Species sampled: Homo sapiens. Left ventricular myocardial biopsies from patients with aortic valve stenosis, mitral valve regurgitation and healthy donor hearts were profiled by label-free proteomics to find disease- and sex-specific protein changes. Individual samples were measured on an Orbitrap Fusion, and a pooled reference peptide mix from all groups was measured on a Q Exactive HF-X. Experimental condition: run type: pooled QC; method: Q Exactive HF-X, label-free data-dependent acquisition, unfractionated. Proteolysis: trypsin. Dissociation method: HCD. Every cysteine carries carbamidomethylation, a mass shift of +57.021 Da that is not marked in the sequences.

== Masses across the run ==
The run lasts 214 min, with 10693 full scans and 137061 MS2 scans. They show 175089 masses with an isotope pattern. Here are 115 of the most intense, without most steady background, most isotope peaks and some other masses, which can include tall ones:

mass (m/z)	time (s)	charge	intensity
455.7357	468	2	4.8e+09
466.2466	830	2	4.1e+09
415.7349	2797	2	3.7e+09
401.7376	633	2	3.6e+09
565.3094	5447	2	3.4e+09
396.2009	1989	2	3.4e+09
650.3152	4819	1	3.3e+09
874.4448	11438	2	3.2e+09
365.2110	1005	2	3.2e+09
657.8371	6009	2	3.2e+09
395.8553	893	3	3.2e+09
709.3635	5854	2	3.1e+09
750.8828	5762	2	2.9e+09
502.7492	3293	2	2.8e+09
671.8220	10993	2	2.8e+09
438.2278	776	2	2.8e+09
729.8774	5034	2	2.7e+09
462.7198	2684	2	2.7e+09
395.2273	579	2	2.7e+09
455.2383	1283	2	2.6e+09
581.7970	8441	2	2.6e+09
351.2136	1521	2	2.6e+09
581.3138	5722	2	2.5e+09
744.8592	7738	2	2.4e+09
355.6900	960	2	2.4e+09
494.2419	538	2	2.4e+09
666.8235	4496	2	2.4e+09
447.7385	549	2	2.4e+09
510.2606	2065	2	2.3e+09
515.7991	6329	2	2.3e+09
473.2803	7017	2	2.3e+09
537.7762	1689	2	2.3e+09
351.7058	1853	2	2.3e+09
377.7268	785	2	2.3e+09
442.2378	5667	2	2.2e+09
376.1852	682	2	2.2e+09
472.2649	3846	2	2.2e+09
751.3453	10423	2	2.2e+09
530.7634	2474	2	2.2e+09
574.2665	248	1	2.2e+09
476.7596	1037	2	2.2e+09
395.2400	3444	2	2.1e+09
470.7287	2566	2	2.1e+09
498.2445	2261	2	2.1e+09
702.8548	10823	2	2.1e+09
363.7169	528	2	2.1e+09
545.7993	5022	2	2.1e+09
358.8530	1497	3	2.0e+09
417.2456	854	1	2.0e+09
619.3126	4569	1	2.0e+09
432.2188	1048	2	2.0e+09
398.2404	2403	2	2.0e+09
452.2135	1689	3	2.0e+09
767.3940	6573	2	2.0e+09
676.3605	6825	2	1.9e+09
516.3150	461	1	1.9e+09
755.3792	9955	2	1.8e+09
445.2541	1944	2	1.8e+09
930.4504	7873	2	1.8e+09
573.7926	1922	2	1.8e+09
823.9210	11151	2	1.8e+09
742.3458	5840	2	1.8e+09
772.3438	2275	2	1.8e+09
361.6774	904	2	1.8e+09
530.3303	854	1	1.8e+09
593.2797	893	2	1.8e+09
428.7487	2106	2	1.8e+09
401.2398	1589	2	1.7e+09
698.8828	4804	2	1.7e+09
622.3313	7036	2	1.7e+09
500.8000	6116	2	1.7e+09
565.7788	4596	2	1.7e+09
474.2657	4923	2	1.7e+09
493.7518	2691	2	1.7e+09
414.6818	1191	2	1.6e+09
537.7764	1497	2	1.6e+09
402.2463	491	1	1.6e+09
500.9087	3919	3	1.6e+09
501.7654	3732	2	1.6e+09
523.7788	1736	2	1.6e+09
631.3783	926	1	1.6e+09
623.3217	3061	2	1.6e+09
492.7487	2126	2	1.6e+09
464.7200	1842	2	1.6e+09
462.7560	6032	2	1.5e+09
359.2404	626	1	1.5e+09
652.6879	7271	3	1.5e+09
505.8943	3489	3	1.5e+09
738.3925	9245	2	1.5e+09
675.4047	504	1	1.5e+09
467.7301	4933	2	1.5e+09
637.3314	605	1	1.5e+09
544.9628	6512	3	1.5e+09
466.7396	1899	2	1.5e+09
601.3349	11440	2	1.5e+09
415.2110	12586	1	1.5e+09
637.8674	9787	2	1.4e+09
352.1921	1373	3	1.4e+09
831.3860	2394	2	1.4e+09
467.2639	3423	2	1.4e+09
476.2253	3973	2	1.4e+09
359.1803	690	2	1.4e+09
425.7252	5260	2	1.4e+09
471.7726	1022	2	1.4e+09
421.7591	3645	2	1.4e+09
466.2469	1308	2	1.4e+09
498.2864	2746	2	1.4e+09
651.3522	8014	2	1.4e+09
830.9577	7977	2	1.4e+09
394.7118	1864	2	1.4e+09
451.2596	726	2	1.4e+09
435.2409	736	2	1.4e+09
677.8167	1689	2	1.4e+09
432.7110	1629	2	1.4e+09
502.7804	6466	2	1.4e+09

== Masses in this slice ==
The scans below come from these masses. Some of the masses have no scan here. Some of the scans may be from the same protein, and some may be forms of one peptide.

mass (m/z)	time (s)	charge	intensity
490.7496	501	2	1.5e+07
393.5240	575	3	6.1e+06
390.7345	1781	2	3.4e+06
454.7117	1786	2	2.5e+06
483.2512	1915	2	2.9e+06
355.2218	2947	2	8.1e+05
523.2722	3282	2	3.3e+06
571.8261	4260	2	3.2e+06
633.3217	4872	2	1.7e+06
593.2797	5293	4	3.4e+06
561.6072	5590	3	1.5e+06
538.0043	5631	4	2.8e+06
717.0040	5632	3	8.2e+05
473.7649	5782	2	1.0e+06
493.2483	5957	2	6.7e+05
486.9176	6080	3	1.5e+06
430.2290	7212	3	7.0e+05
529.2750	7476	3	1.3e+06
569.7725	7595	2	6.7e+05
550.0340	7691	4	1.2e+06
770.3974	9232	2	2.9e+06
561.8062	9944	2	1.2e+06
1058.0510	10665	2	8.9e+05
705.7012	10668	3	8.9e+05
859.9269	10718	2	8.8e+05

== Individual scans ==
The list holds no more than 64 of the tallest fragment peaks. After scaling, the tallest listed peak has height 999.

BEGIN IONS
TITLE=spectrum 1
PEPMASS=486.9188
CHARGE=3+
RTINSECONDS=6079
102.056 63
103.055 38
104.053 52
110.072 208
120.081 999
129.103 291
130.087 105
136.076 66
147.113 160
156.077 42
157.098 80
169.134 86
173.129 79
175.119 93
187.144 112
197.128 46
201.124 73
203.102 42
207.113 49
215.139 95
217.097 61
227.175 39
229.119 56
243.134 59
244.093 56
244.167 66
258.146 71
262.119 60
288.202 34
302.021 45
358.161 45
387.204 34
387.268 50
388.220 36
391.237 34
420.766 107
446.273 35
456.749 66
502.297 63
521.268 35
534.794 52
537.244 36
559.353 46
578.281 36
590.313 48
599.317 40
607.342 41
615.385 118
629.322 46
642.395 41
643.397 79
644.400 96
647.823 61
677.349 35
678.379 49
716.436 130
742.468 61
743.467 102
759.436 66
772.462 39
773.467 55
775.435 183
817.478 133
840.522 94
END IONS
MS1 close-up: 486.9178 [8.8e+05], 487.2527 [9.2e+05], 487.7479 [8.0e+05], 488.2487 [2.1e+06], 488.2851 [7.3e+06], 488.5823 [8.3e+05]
Peak identities: 147.113 (y_1 +K), 607.342 (y_5), 678.379 (y_6 +A), 775.435 (y_7 +P), 388.220 (y_7^2), 456.749 (y_8^2 +H), 534.794 (y_10^2 +GV), 599.317 (y_11^2 +E), 262.119 (b_2 +FN), 129.103 (y_1-H2O), 130.087 (y_1-NH3), 258.146 (y_2-H2O), 590.313 (y_5-NH3), 387.204 (int(PAFA)), 102.056 (imm. E), 110.072 (imm. H), 120.081 (imm. F)
Suggested sequence: FNEGVHPAFALEK
Assignment confidence: 99%
From: Cardiomyopathy-associated protein 5 (CMYA5, Q8N3K9)

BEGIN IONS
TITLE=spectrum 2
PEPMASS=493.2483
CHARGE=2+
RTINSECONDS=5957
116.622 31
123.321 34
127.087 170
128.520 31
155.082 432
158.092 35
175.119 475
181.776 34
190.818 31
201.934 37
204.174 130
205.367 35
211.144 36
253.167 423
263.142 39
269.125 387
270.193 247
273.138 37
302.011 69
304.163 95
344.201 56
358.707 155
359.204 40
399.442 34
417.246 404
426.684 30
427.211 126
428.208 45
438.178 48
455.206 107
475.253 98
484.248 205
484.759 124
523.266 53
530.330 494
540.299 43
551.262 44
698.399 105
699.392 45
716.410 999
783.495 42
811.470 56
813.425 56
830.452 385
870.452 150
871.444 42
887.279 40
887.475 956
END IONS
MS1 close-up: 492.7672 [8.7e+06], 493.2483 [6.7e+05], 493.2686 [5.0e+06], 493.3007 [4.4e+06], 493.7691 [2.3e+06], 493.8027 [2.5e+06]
Peak identities: 175.119 (y_1 +R), 304.163 (y_2 +E), 417.246 (y_3 +L), 155.082 (b_2 +GP), 455.206 (b_4 +WN), 158.092 (y_1-NH3), 438.178 (b_4-NH3), 127.087 (a_2), 427.211 (a_4)
Suggested sequence: GPWNNLER
Assignment confidence: 70%
Could also be: another sequence or form, 30%
From: Protein mono-ADP-ribosyltransferase PARP10 (PARP10, Q53GL7), if the peptide is right

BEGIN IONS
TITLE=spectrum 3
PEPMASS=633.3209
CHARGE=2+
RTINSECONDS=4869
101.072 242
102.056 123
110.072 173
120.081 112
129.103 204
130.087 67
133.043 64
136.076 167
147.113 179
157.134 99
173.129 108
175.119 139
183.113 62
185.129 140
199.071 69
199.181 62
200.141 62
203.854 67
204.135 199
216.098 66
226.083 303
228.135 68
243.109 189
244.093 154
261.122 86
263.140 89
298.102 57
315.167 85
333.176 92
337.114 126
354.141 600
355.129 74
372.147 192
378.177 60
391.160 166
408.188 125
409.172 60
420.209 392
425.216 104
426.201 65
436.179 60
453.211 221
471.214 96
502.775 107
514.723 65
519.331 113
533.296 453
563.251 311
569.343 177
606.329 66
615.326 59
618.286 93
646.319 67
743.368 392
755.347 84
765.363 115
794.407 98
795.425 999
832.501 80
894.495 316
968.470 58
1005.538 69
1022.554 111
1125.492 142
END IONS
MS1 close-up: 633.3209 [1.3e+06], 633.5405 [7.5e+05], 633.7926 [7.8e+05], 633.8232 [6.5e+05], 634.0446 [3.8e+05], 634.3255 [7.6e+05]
Peak identities: 147.113 (y_1 +K), 204.135 (y_2 +G), 333.176 (y_3 +E), 420.209 (y_4 +S), 533.296 (y_5 +L), 795.425 (y_7 +YV), 894.495 (y_8 +V), 1022.554 (y_9 +Q), 244.093 (b_2 +EN), 129.103 (y_1-H2O), 130.087 (y_1-NH3), 315.167 (y_3-H2O), 502.775 (y_9-H2O^2), 226.083 (b_2-H2O), 354.141 (b_3-H2O), 355.129 (b_3-NH3), 453.211 (b_4-H2O), 102.056 (a_1), 216.098 (a_2), 200.141 (int(QV-CO)), 228.135 (int(QV)), 243.109 (int(NQ)), 263.140 (int(VY)), 101.072 (imm. Q), 136.076 (imm. Y)
Suggested sequence: ENQVYVLSEGK
Assignment confidence: 99%
From: Cardiomyopathy-associated protein 5 (CMYA5, Q8N3K9)

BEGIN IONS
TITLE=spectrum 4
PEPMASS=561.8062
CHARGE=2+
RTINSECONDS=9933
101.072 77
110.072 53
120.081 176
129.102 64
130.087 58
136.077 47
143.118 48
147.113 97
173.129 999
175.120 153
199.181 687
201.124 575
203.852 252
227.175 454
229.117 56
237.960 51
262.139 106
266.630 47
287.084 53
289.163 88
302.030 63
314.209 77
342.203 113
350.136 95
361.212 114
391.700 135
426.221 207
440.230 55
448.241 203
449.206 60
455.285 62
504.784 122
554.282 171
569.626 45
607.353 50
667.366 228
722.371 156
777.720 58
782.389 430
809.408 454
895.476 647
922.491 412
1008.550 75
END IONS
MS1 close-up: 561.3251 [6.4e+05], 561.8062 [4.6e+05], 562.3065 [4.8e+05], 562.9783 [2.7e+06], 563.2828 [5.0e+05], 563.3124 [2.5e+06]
Peak identities: 147.113 (y_1 +K), 262.139 (y_2 +D), 361.212 (y_3 +V), 722.371 (y_6 +FDV), 809.408 (y_7 +S), 922.491 (y_8 +L), 201.124 (b_2 +SL), 314.209 (b_3 +L), 129.102 (y_1-H2O), 130.087 (y_1-NH3), 173.129 (a_2), 350.136 (int(SFD)), 449.206 (int(SFDV)), 120.081 (imm. F)
Suggested sequence: SLLSFDVVDK
Assignment confidence: 99%
From: Cardiomyopathy-associated protein 5 (CMYA5, Q8N3K9)

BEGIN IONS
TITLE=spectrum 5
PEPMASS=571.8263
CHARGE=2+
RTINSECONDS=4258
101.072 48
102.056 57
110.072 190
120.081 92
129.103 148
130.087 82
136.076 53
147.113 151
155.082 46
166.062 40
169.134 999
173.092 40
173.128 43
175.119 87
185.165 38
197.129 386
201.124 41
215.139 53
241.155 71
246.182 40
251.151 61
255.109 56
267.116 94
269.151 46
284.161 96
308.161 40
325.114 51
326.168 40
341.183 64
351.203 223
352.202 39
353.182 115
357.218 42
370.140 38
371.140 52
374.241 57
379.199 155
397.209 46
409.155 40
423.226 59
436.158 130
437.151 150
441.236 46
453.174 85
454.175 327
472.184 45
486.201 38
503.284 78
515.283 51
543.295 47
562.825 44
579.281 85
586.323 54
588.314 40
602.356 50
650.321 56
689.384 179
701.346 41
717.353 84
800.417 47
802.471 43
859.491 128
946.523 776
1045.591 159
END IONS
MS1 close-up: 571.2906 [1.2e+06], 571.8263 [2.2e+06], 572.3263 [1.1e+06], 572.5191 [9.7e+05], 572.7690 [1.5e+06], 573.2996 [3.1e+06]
Peak identities: 147.113 (y_1 +K), 246.182 (y_2 +V), 374.241 (y_3 +Q), 503.284 (y_4 +E), 602.356 (y_5 +V), 689.384 (y_6 +S), 802.471 (y_7 +L), 859.491 (y_8 +G), 946.523 (y_9 +S), 1045.591 (y_10 +V), 197.129 (b_2 +PV), 284.161 (b_3 +S), 341.183 (b_4 +G), 129.103 (y_1-H2O), 130.087 (y_1-NH3), 357.218 (y_3-NH3), 169.134 (a_2), 562.825 (parent-H2O^2), 173.128 (int(LS-CO)), 201.124 (int(LS)), 101.072 (imm. Q), 102.056 (imm. E)
Suggested sequence: PVSGLSVEQVK
Assignment confidence: 99%
From: Cardiomyopathy-associated protein 5 (CMYA5, Q8N3K9)

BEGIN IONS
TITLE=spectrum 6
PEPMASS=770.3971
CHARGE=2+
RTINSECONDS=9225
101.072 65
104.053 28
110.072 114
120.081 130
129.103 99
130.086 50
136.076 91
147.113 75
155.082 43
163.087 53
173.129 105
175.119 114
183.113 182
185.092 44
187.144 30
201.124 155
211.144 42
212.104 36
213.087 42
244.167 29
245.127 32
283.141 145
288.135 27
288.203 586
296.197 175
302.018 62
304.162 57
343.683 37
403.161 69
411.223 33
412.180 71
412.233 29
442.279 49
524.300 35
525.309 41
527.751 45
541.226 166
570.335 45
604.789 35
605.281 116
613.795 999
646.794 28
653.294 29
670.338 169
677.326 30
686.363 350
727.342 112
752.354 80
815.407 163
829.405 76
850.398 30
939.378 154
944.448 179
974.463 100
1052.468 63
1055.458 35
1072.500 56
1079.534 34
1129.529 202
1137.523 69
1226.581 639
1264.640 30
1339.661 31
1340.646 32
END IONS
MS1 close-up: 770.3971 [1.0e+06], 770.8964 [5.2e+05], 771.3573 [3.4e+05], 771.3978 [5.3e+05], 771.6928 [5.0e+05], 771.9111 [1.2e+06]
Peak identities: 175.119 (y_1 +R), 288.203 (y_2 +I), 686.363 (y_5 +PWD), 815.407 (y_6 +E), 944.448 (y_7 +E), 1072.500 (y_8 +Q), 1129.529 (y_9 +G), 1226.581 (y_10 +P), 613.795 (y_10^2), 1339.661 (y_11 +L), 670.338 (y_11^2), 201.124 (b_2 +VT), 527.751 (y_8-H2O^2), 604.789 (y_10-H2O^2), 605.281 (y_10-NH3^2), 183.113 (b_2-H2O), 296.197 (b_3-H2O), 173.129 (a_2), 155.082 (int(PG)), 211.144 (int(LP)), 283.141 (int(PGQ)), 412.180 (int(PGQE)), 541.226 (int(PGQEE)), 101.072 (imm. Q)
Suggested sequence: VTLPGQEEPWDIR
Assignment confidence: 99%
From: Ubiquitin-related modifier 1 (URM1, Q9BTM9)

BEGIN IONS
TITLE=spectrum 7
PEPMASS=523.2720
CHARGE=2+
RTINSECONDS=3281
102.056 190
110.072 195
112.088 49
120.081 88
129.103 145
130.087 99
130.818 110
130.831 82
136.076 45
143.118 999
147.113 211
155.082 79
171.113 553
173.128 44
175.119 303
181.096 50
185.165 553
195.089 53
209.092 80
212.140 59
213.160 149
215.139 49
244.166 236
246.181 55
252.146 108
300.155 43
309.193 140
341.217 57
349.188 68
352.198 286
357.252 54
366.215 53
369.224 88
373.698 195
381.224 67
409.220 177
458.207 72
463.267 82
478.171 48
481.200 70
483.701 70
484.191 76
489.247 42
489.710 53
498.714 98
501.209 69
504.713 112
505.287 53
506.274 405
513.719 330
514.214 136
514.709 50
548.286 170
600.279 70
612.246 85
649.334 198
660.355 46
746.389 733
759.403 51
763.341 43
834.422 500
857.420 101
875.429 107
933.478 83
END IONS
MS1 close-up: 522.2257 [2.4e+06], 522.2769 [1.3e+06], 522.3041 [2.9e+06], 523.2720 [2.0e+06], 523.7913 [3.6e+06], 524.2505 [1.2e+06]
Peak identities: 147.113 (y_1 +K), 246.181 (y_2 +V), 548.286 (y_5 +GNM), 649.334 (y_6 +T), 746.389 (y_7 +P), 373.698 (y_7^2), 875.429 (y_8 +E), 171.113 (b_2 +GI), 300.155 (b_3 +E), 129.103 (y_1-H2O), 130.087 (y_1-NH3), 857.420 (y_8-H2O), 143.118 (a_2), 600.279 (int(PTGNMV)), 102.056 (imm. E)
Suggested sequence: GIEPTGNMVK
Assignment confidence: 99%
From: Filamin-A (FLNA, P21333) (or a close relative)

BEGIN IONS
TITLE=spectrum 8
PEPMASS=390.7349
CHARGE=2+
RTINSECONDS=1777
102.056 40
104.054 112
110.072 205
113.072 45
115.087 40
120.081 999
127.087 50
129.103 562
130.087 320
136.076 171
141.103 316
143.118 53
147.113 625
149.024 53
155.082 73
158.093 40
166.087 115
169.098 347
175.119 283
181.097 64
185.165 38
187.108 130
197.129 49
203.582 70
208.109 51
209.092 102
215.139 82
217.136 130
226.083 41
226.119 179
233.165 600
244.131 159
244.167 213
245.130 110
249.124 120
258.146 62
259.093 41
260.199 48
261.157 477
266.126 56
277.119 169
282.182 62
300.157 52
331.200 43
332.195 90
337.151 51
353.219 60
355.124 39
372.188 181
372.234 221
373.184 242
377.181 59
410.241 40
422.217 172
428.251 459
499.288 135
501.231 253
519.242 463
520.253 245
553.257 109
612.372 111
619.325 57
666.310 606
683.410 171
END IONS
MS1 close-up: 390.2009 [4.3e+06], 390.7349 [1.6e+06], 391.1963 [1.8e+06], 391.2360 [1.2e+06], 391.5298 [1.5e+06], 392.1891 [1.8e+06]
Peak identities: 147.113 (y_1 +K), 331.200 (y_3 +PS), 428.251 (y_4 +P), 499.288 (y_5 +A), 612.372 (y_6 +I), 683.410 (y_7 +A), 169.098 (b_2 +PA), 282.182 (b_3 +I), 353.219 (b_4 +A), 129.103 (y_1-H2O), 130.087 (y_1-NH3), 410.241 (y_4-H2O), 141.103 (a_2)
Suggested sequence: PAIAPPSK
Assignment confidence: 99%
From: Cardiomyopathy-associated protein 5 (CMYA5, Q8N3K9)

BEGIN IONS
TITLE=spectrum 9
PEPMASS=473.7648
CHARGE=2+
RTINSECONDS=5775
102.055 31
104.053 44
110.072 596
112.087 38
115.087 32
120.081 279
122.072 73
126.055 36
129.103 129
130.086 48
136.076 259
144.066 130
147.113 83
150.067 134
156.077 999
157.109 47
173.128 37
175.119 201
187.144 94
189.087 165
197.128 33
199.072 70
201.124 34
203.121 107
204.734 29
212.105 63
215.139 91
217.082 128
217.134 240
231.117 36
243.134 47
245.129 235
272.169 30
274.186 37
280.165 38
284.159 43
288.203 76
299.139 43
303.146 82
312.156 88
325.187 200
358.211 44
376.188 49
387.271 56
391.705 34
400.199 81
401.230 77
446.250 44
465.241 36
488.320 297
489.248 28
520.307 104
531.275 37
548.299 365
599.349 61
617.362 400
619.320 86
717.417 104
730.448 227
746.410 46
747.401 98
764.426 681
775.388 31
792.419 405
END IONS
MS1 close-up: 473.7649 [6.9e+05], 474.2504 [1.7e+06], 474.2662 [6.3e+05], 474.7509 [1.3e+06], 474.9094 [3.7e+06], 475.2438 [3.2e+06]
Peak identities: 175.119 (y_1 +R), 274.186 (y_2 +V), 387.271 (y_3 +I), 488.320 (y_4 +T), 617.362 (y_5 +E), 730.448 (y_6 +L), 217.082 (b_2 +DT), 157.109 (y_1-H2O), 599.349 (y_5-H2O), 199.072 (b_2-H2O), 312.156 (b_3-H2O), 189.087 (a_2), 102.055 (imm. E), 112.087 (imm. R-NH3)
Suggested sequence: DTLETIVR
Assignment confidence: 99%
From: Cardiomyopathy-associated protein 5 (CMYA5, Q8N3K9)

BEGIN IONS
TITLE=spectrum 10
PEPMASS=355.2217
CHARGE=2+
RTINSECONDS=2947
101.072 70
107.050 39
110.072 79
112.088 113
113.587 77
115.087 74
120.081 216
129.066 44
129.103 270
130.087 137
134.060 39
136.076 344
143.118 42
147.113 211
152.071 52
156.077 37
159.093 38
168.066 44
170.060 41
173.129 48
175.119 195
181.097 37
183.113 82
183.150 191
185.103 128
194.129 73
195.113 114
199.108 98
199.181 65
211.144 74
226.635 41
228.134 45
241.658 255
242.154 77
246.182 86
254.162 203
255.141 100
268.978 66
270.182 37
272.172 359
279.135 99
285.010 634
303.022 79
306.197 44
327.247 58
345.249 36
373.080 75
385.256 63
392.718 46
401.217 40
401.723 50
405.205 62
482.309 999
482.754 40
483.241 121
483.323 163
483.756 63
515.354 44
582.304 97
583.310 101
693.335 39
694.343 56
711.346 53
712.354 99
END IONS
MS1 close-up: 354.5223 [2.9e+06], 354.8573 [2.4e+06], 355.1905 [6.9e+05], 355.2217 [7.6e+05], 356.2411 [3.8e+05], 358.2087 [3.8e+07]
Peak identities: 175.119 (y_1 +R), 272.172 (y_2 +P), 385.256 (y_3 +I), 482.309 (y_4 +P), 241.658 (y_4^2), 129.066 (b_2 +AG), 228.134 (b_3 +V), 254.162 (y_2-H2O), 101.072 (a_2), 112.088 (imm. R-NH3)
Suggested sequence: AGVPIPR
Assignment confidence: 95%
From: Filamin-A (FLNA, P21333)

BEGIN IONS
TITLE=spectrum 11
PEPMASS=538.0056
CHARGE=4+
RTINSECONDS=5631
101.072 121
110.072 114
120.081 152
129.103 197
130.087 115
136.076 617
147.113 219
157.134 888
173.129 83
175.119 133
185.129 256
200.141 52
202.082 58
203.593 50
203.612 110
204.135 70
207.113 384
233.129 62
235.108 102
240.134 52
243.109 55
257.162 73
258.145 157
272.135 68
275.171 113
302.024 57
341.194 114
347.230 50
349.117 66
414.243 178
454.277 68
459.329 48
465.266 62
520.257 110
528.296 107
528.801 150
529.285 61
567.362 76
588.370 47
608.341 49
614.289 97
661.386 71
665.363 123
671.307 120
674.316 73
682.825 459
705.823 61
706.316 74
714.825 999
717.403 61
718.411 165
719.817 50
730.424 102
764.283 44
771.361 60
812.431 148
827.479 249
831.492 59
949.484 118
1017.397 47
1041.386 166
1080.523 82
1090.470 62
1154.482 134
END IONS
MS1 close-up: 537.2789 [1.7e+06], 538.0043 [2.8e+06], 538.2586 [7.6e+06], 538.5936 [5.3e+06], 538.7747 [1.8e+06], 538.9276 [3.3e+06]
Peak identities: 147.113 (y_1 +K), 204.135 (y_2 +G), 341.194 (y_3 +H), 454.277 (y_4 +L), 567.362 (y_5 +L), 730.424 (y_6 +Y), 827.479 (y_7 +P), 414.243 (y_7^2), 235.108 (b_2 +AY), 129.103 (y_1-H2O), 130.087 (y_1-NH3), 207.113 (a_2), 101.072 (imm. Q), 110.072 (imm. H), 120.081 (imm. F), 136.076 (imm. Y)
Suggested sequence: AYSNCQHDFQAPYLLHGK
Assignment confidence: 90%
From: MICOS complex subunit MIC10 (MICOS10, Q5TGZ0)

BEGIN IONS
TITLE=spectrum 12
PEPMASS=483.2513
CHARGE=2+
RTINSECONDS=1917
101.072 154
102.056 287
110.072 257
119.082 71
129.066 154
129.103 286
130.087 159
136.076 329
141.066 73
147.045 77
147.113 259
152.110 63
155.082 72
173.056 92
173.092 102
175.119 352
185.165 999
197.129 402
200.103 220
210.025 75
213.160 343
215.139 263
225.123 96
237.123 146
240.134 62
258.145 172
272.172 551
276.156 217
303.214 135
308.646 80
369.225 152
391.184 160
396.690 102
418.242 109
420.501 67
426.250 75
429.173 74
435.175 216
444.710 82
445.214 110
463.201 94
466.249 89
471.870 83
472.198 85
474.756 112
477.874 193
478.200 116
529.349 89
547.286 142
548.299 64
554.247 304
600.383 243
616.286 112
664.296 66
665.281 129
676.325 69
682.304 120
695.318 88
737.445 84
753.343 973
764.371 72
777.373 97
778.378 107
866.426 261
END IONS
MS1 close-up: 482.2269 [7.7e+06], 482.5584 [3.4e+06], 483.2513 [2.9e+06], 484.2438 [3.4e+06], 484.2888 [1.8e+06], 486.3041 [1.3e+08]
Peak identities: 147.113 (y_1 +K), 276.156 (y_2 +E), 391.184 (y_3 +D), 554.247 (y_4 +Y), 682.304 (y_5 +Q), 753.343 (y_6 +A), 866.426 (y_7 +L), 213.160 (b_2 +VL), 129.103 (y_1-H2O), 130.087 (y_1-NH3), 258.145 (y_2-H2O), 664.296 (y_5-H2O), 665.281 (y_5-NH3), 185.165 (a_2), 101.072 (imm. Q), 102.056 (imm. E), 136.076 (imm. Y)
Suggested sequence: VLAQYDEK
Assignment confidence: 99%
From: Cardiomyopathy-associated protein 5 (CMYA5, Q8N3K9)

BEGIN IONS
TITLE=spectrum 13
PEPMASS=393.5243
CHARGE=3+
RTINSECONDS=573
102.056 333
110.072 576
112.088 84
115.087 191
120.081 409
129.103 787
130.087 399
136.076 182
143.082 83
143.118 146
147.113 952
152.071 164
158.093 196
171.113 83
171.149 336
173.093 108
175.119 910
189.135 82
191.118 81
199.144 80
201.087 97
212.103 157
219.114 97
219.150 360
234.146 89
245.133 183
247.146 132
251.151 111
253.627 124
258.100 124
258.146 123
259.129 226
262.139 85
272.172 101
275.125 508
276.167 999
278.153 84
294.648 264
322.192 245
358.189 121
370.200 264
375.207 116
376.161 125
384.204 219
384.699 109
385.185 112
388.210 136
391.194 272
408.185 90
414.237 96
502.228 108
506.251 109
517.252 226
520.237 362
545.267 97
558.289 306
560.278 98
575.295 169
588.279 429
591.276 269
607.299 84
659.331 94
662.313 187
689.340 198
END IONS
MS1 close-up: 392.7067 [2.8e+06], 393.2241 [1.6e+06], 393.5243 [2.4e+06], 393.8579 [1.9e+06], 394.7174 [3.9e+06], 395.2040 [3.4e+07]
Peak identities: 175.119 (y_1 +R), 276.167 (y_2 +T), 391.194 (y_3 +D), 520.237 (y_4 +E), 591.276 (y_5 +A), 662.313 (y_6 +A), 275.125 (b_2 +HH), 388.210 (b_3 +L), 517.252 (b_4 +E), 259.129 (b_4^2), 294.648 (b_5^2 +A), 659.331 (b_6 +A), 158.093 (y_1-NH3), 502.228 (y_4-H2O), 370.200 (b_3-H2O), 115.087 (int(AA-CO)), 143.082 (int(AA)), 173.093 (int(EA-CO)), 201.087 (int(EA)), 251.151 (int(HL)), 102.056 (imm. E), 110.072 (imm. H), 112.088 (imm. R-NH3)
Suggested sequence: HHLEAAEDTR
Assignment confidence: 99%
From: Cardiomyopathy-associated protein 5 (CMYA5, Q8N3K9)

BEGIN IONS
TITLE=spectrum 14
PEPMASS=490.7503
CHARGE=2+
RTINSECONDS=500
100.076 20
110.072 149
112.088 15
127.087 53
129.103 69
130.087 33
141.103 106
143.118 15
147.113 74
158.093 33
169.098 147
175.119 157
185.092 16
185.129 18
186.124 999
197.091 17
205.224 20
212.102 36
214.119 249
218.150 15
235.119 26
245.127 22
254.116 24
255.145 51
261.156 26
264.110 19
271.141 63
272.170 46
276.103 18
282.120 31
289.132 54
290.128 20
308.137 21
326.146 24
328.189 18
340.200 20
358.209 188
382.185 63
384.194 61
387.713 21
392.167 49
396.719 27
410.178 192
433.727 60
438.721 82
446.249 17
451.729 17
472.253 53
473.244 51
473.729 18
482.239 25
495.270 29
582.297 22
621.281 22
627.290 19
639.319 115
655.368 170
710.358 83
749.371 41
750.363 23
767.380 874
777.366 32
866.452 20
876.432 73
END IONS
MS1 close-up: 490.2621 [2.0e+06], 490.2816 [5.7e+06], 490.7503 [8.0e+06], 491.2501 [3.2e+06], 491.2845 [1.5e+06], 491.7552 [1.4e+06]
Peak identities: 147.113 (y_1 +K), 261.156 (y_2 +N), 358.209 (y_3 +P), 495.270 (y_4 +H), 582.297 (y_5 +S), 639.319 (y_6 +G), 710.358 (y_7 +A), 767.380 (y_8 +G), 384.194 (y_8^2), 866.452 (y_9 +V), 433.727 (y_9^2), 214.119 (b_2 +NV), 271.141 (b_3 +G), 129.103 (y_1-H2O), 130.087 (y_1-NH3), 340.200 (y_3-H2O), 749.371 (y_8-H2O), 197.091 (b_2-NH3), 254.116 (b_3-NH3), 186.124 (a_2), 482.239 (parent-NH3^2), 212.102 (int(PN)), 235.119 (int(HP)), 264.110 (int(GSH-H2O)), 282.120 (int(GSH)), 110.072 (imm. H)
Suggested sequence: NVGAGSHPNK
Assignment confidence: 99%
From: Filamin-A (FLNA, P21333)

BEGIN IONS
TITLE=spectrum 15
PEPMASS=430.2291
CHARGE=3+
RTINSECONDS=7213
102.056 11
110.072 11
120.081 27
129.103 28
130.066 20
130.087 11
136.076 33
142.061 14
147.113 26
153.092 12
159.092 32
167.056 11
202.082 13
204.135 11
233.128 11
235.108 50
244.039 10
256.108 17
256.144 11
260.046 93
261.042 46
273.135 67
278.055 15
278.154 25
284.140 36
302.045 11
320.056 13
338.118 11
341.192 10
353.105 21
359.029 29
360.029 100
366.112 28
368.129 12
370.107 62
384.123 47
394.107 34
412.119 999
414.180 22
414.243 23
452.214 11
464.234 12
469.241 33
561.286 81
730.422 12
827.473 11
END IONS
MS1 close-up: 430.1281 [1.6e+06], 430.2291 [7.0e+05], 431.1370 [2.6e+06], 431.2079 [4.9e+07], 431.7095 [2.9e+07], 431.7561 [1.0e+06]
Relative to scan 11, the neutral mass is about 860.33 Da lighter. Shared peaks include that scan's y_1, y_2, y_3, y_6, y_7 and y_7^2.
Peak identities: 147.113 (y_1 +K), 204.135 (y_2 +G), 341.192 (y_3 +H), 730.422 (y_6 +YLL), 827.473 (y_7 +P), 414.243 (y_7^2), 129.103 (y_1-H2O), 130.087 (y_1-NH3), 235.108 (a_2), 110.072 (imm. H), 120.081 (imm. F), 136.076 (imm. Y)
Suggested sequence: DFQAPYLLHGK
Assignment confidence: 75%
Could also be: another sequence or form, 25%
From: MICOS complex subunit MIC10 (MICOS10, Q5TGZ0), if the peptide is right

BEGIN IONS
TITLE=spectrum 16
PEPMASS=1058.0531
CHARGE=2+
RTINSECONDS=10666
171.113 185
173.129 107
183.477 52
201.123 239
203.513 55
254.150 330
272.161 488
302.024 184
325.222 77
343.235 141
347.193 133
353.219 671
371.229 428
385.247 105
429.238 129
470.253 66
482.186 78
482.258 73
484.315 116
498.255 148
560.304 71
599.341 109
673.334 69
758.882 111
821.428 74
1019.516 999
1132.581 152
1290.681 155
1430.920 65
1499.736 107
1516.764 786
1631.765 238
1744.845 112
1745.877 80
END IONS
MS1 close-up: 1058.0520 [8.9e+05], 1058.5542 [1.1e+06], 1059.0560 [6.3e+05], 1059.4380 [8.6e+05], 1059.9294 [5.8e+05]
Peak identities: 347.193 (y_3 +AEK), 560.304 (y_5 +NV), 1019.516 (y_9), 1290.681 (y_12 +GTI), 1516.764 (y_14 +PE), 758.882 (y_14^2), 171.113 (b_2 +AV), 272.161 (b_3 +T), 371.229 (b_4 +V), 484.315 (b_5 +I), 599.341 (b_6 +D), 429.238 (y_4-NH3), 1499.736 (y_14-NH3), 254.150 (b_3-H2O), 353.219 (b_4-H2O), 343.235 (a_4), 173.129 (int(VT-CO)), 201.123 (int(VT)), 498.255 (int(PEGTI)), 673.334 (int(PTNFNV))
Suggested sequence: AVTVIDPEGTIPTNFNVAEK
Assignment confidence: 99%
From: Cardiomyopathy-associated protein 5 (CMYA5, Q8N3K9)

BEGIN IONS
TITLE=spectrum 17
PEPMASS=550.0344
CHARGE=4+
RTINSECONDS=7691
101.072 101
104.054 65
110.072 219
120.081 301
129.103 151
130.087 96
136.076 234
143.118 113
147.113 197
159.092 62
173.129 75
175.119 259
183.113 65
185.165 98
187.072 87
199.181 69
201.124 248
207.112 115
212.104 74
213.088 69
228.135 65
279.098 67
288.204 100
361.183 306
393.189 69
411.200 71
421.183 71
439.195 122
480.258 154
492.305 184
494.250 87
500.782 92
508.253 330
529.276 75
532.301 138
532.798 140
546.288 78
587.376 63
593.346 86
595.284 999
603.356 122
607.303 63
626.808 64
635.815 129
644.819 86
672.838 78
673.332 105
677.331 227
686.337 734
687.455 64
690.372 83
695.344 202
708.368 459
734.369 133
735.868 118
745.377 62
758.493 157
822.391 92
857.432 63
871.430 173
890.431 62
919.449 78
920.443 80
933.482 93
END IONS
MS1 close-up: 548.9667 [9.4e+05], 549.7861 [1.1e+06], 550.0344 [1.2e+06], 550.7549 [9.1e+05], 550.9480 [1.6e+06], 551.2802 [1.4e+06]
Peak identities: 175.119 (y_1 +R), 361.183 (y_3 +GE), 508.253 (y_4 +F), 595.284 (y_5 +S), 708.368 (y_6 +I), 439.195 (b_4), 857.432 (b_8), 529.276 (b_10^2 +IS), 644.819 (b_13^2 +SSG), 695.344 (b_14^2 +T), 213.088 (b_2-H2O), 421.183 (b_4-H2O), 607.303 (b_12-H2O^2), 635.815 (b_13-H2O^2), 686.337 (b_14-H2O^2), 735.868 (b_15-H2O^2), 411.200 (a_4), 173.129 (int(IS-CO)), 183.113 (int(IS-H2O)), 187.072 (int(GE)), 201.124 (int(IS)), 110.072 (imm. H), 120.081 (imm. F)
Suggested sequence: ETAHPALHISSSGTVISFGER via the M+1 peak
Assignment confidence: 99%
From: Cardiomyopathy-associated protein 5 (CMYA5, Q8N3K9)

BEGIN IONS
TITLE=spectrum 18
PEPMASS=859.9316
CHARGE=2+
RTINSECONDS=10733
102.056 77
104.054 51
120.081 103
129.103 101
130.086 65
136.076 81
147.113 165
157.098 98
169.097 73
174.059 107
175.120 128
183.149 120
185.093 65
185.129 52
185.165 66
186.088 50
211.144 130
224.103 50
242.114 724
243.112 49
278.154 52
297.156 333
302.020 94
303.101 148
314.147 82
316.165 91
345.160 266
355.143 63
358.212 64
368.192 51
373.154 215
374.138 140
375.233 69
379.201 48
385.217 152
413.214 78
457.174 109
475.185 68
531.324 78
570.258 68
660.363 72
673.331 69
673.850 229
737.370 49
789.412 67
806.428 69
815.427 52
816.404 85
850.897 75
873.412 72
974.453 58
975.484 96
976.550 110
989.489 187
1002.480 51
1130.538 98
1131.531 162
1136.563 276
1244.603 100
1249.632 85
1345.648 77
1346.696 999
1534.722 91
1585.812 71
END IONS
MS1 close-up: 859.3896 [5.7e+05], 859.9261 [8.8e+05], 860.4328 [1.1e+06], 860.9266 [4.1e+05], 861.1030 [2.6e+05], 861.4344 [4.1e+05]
Peak identities: 175.120 (y_1 +R), 375.233 (y_3 +LS), 531.324 (y_5 +GV), 660.363 (y_6 +E), 789.412 (y_7 +E), 989.489 (y_9 +EA), 1136.563 (y_10 +F), 1249.632 (y_11 +L), 1346.696 (y_12 +P), 673.850 (y_12^2), 816.404 (y_15^2 +PGM), 185.093 (b_2 +SP), 242.114 (b_3 +G), 373.154 (b_4 +M), 358.212 (y_3-NH3), 224.103 (b_3-H2O), 355.143 (b_4-H2O), 157.098 (a_2), 345.160 (a_4), 183.149 (int(PL-CO)), 211.144 (int(PL)), 102.056 (imm. E), 104.054 (imm. M), 120.081 (imm. F)
Suggested sequence: SPGMPLFEAEEGVLSR
Assignment confidence: 90%
From: Cardiomyopathy-associated protein 5 (CMYA5, Q8N3K9)

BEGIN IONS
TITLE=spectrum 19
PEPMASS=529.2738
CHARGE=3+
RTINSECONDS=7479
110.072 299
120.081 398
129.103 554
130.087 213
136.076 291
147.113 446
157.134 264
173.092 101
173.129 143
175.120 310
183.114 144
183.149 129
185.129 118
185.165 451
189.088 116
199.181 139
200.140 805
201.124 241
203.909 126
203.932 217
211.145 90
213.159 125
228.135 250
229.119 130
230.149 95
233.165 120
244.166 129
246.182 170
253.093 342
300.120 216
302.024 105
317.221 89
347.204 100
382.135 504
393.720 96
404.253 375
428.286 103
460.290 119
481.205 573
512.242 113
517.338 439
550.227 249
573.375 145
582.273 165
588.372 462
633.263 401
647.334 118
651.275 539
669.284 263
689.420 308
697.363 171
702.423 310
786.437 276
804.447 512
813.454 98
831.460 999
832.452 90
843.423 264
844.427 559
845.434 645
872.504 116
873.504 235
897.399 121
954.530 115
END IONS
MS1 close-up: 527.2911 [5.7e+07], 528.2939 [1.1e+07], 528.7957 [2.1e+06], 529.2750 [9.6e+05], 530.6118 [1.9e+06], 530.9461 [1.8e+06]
Peak identities: 147.113 (y_1 +K), 246.182 (y_2 +V), 317.221 (y_3 +A), 404.253 (y_4 +S), 517.338 (y_5 +I), 588.372 (y_6 +A), 689.420 (y_7 +T), 804.447 (y_8 +D), 253.093 (b_2 +DH), 382.135 (b_3 +E), 481.205 (b_4 +V), 669.284 (b_6 +ST), 897.399 (b_8 +LD), 129.103 (y_1-H2O), 130.087 (y_1-NH3), 786.437 (y_8-H2O), 393.720 (y_8-H2O^2), 550.227 (b_5-H2O), 651.275 (b_6-H2O), 110.072 (imm. H)
Suggested sequence: DHEVSTLDTAISAVK
Assignment confidence: 99%
From: Cardiomyopathy-associated protein 5 (CMYA5, Q8N3K9)

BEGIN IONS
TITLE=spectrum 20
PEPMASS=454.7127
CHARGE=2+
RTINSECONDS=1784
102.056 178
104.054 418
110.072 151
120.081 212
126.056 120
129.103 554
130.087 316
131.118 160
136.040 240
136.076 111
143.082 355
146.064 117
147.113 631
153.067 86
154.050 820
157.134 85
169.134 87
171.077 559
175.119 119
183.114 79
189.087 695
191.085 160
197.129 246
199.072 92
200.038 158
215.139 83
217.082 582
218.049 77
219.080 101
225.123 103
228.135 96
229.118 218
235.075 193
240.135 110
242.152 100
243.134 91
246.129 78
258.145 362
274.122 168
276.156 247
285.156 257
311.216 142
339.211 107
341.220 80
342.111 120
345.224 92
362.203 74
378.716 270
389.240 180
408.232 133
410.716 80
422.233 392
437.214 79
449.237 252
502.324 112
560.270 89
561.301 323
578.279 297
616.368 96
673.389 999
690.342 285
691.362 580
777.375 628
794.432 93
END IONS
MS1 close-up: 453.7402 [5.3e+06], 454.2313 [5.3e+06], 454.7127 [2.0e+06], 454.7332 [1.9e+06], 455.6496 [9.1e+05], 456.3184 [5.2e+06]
Peak identities: 175.119 (y_1 +R), 345.224 (y_3 +LG), 561.301 (y_5 +SE), 690.342 (y_6 +E), 777.375 (y_7 +S), 219.080 (b_2 +MS), 191.085 (a_2), 102.056 (imm. E), 104.054 (imm. M)
Suggested sequence: MSESELGR
Assignment confidence: 90%
From: MICOS complex subunit MIC10 (MICOS10, Q5TGZ0)

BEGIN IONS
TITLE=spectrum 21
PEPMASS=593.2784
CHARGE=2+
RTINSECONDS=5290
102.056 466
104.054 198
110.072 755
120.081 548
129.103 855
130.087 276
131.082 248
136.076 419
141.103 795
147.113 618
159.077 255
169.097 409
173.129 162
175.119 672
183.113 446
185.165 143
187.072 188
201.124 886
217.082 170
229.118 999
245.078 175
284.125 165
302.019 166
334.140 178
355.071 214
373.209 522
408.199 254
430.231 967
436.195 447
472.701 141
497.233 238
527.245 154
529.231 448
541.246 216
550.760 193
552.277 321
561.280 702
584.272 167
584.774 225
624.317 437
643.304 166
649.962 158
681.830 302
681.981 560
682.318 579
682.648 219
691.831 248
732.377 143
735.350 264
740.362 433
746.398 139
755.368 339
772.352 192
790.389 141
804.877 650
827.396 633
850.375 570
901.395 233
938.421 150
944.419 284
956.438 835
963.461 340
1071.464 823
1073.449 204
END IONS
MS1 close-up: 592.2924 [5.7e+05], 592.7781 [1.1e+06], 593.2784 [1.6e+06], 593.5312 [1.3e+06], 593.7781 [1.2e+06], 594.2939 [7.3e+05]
Peak identities: 147.113 (y_1 +K), 373.209 (y_3 +PE), 430.231 (y_4 +G), 740.362 (y_6 +FY), 827.396 (y_7 +S), 956.438 (y_8 +E), 1071.464 (y_9 +D), 229.118 (b_2 +LD), 129.103 (y_1-H2O), 130.087 (y_1-NH3), 938.421 (y_8-H2O), 201.124 (a_2), 284.125 (int(GPE)), 102.056 (imm. E), 120.081 (imm. F), 136.076 (imm. Y)
Suggested sequence: LDESFYGPEK via the M+1 peak
Assignment confidence: 99%
From: Cardiomyopathy-associated protein 5 (CMYA5, Q8N3K9)

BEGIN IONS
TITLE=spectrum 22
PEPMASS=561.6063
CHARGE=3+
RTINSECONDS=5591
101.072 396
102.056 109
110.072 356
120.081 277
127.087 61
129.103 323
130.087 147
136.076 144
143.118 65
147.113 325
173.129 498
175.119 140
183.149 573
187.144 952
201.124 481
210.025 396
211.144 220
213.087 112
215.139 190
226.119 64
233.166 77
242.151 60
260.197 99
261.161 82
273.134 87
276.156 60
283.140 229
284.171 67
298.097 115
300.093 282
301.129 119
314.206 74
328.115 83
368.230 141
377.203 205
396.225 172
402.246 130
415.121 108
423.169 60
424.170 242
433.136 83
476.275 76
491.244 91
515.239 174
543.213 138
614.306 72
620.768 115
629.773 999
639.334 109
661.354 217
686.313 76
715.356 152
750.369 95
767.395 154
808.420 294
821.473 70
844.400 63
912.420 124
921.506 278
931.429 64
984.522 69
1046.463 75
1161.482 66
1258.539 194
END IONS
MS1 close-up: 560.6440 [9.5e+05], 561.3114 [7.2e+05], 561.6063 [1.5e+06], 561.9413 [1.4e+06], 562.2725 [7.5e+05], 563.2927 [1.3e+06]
Peak identities: 147.113 (y_1 +K), 284.171 (y_2 +H), 515.239 (y_4 +AC), 614.306 (y_5 +V), 715.356 (y_6 +T), 844.400 (y_7 +E), 931.429 (y_8 +S), 1046.463 (y_9 +D), 1161.482 (y_10 +D), 1258.539 (y_11 +P), 629.773 (y_11^2), 686.313 (y_12^2 +L), 215.139 (b_2 +TI), 129.103 (y_1-H2O), 130.087 (y_1-NH3), 620.768 (y_11-H2O^2), 187.144 (a_2), 328.115 (int(PDD)), 102.056 (imm. E), 110.072 (imm. H)
Suggested sequence: TIPLPDDSETVACHK
Assignment confidence: 99%
From: Cardiomyopathy-associated protein 5 (CMYA5, Q8N3K9)
Likely co-fragmented peptide: TVIFVATGEGK, 2+, precursor 561.31. Ions: 201.124 (b_2), 314.206 (b_3), 491.244 (y_5), 661.354 (y_7), 808.420 (y_8), 921.506 (y_9)

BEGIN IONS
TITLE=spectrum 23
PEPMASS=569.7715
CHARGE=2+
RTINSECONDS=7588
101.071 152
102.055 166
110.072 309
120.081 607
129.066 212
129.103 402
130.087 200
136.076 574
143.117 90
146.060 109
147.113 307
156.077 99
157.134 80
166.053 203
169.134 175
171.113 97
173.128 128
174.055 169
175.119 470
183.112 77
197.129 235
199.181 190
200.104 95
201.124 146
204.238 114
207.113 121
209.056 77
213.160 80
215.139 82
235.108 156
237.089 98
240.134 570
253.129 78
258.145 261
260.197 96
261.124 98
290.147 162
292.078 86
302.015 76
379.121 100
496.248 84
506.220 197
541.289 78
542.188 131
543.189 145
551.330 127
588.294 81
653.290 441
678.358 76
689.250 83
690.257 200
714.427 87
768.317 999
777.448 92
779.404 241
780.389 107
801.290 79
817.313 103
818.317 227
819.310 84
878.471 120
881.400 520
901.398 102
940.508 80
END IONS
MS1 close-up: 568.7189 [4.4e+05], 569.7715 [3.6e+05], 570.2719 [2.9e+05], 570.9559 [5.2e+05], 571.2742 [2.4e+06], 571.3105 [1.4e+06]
Peak identities: 175.119 (y_1 +R), 290.147 (y_2 +D), 506.220 (y_4 +SE), 653.290 (y_5 +F), 768.317 (y_6 +D), 881.400 (y_7 +I), 258.145 (b_3 +GSL), 240.134 (b_3-H2O), 102.055 (imm. E), 120.081 (imm. F)
Suggested sequence: GSLIDFSEDR
Assignment confidence: 99%
From: Cardiomyopathy-associated protein 5 (CMYA5, Q8N3K9)

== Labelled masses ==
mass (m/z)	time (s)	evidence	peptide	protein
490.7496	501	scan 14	NVGAGSHPNK	FLNA
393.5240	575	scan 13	HHLEAAEDTR	CMYA5
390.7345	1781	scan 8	PAIAPPSK	CMYA5
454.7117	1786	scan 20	MSESELGR	MICOS10
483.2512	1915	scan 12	VLAQYDEK	CMYA5
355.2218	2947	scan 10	AGVPIPR	FLNA
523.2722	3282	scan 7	GIEPTGNMVK	FLNA (or a close relative)
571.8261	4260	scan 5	PVSGLSVEQVK	CMYA5
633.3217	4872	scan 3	ENQVYVLSEGK	CMYA5
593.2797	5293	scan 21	LDESFYGPEK via the M+1 peak	CMYA5
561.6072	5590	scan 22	TIPLPDDSETVACHK	CMYA5
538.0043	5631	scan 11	AYSNCQHDFQAPYLLHGK	MICOS10
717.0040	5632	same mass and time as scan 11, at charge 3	AYSNCQHDFQAPYLLHGK	MICOS10
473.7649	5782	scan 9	DTLETIVR	CMYA5
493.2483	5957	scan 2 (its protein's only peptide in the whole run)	GPWNNLER (uncertain)	PARP10, if the peptide is right (rests on one peptide)
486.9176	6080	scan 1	FNEGVHPAFALEK	CMYA5
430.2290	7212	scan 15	DFQAPYLLHGK (uncertain)	MICOS10, if the peptide is right
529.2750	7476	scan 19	DHEVSTLDTAISAVK	CMYA5
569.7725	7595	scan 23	GSLIDFSEDR	CMYA5
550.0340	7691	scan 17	ETAHPALHISSSGTVISFGER via the M+1 peak	CMYA5
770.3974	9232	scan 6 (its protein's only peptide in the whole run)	VTLPGQEEPWDIR	URM1 (rests on one peptide)
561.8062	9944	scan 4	SLLSFDVVDK	CMYA5
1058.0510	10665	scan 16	AVTVIDPEGTIPTNFNVAEK	CMYA5
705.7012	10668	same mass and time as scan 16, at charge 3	AVTVIDPEGTIPTNFNVAEK	CMYA5
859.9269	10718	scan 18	SPGMPLFEAEEGVLSR	CMYA5

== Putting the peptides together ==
- Scans 1, 3, 4, 5, 8, 9, 12, 13, 16, 17, 18, 19, 21, 22 and 23: 15 peptides of Cardiomyopathy-associated protein 5 (CMYA5, Q8N3K9). These scans cover residues 2051-2061, 2213-2232, 2349-2356, 2374-2383, 2419-2428, 2542-2552, 2871-2880, 2988-3002, 3111-3120, 3152-3167, 3532-3546, 3599-3606, 3637-3644, 3905-3925 and 4038-4050 of its 4069 residues.
- Scans 7, 10 and 14: 3 peptides of Filamin-A (FLNA, P21333). These scans cover residues 290-299, 461-467 and 762-771 of its 2647 residues. 1 of the peptides could also come from a close relative.
- Scans 11 and 20: 2 peptides of MICOS complex subunit MIC10 (MICOS10, Q5TGZ0). These scans cover residues 1-8 and 54-71 of its 78 residues. Scan 15 may belong here too.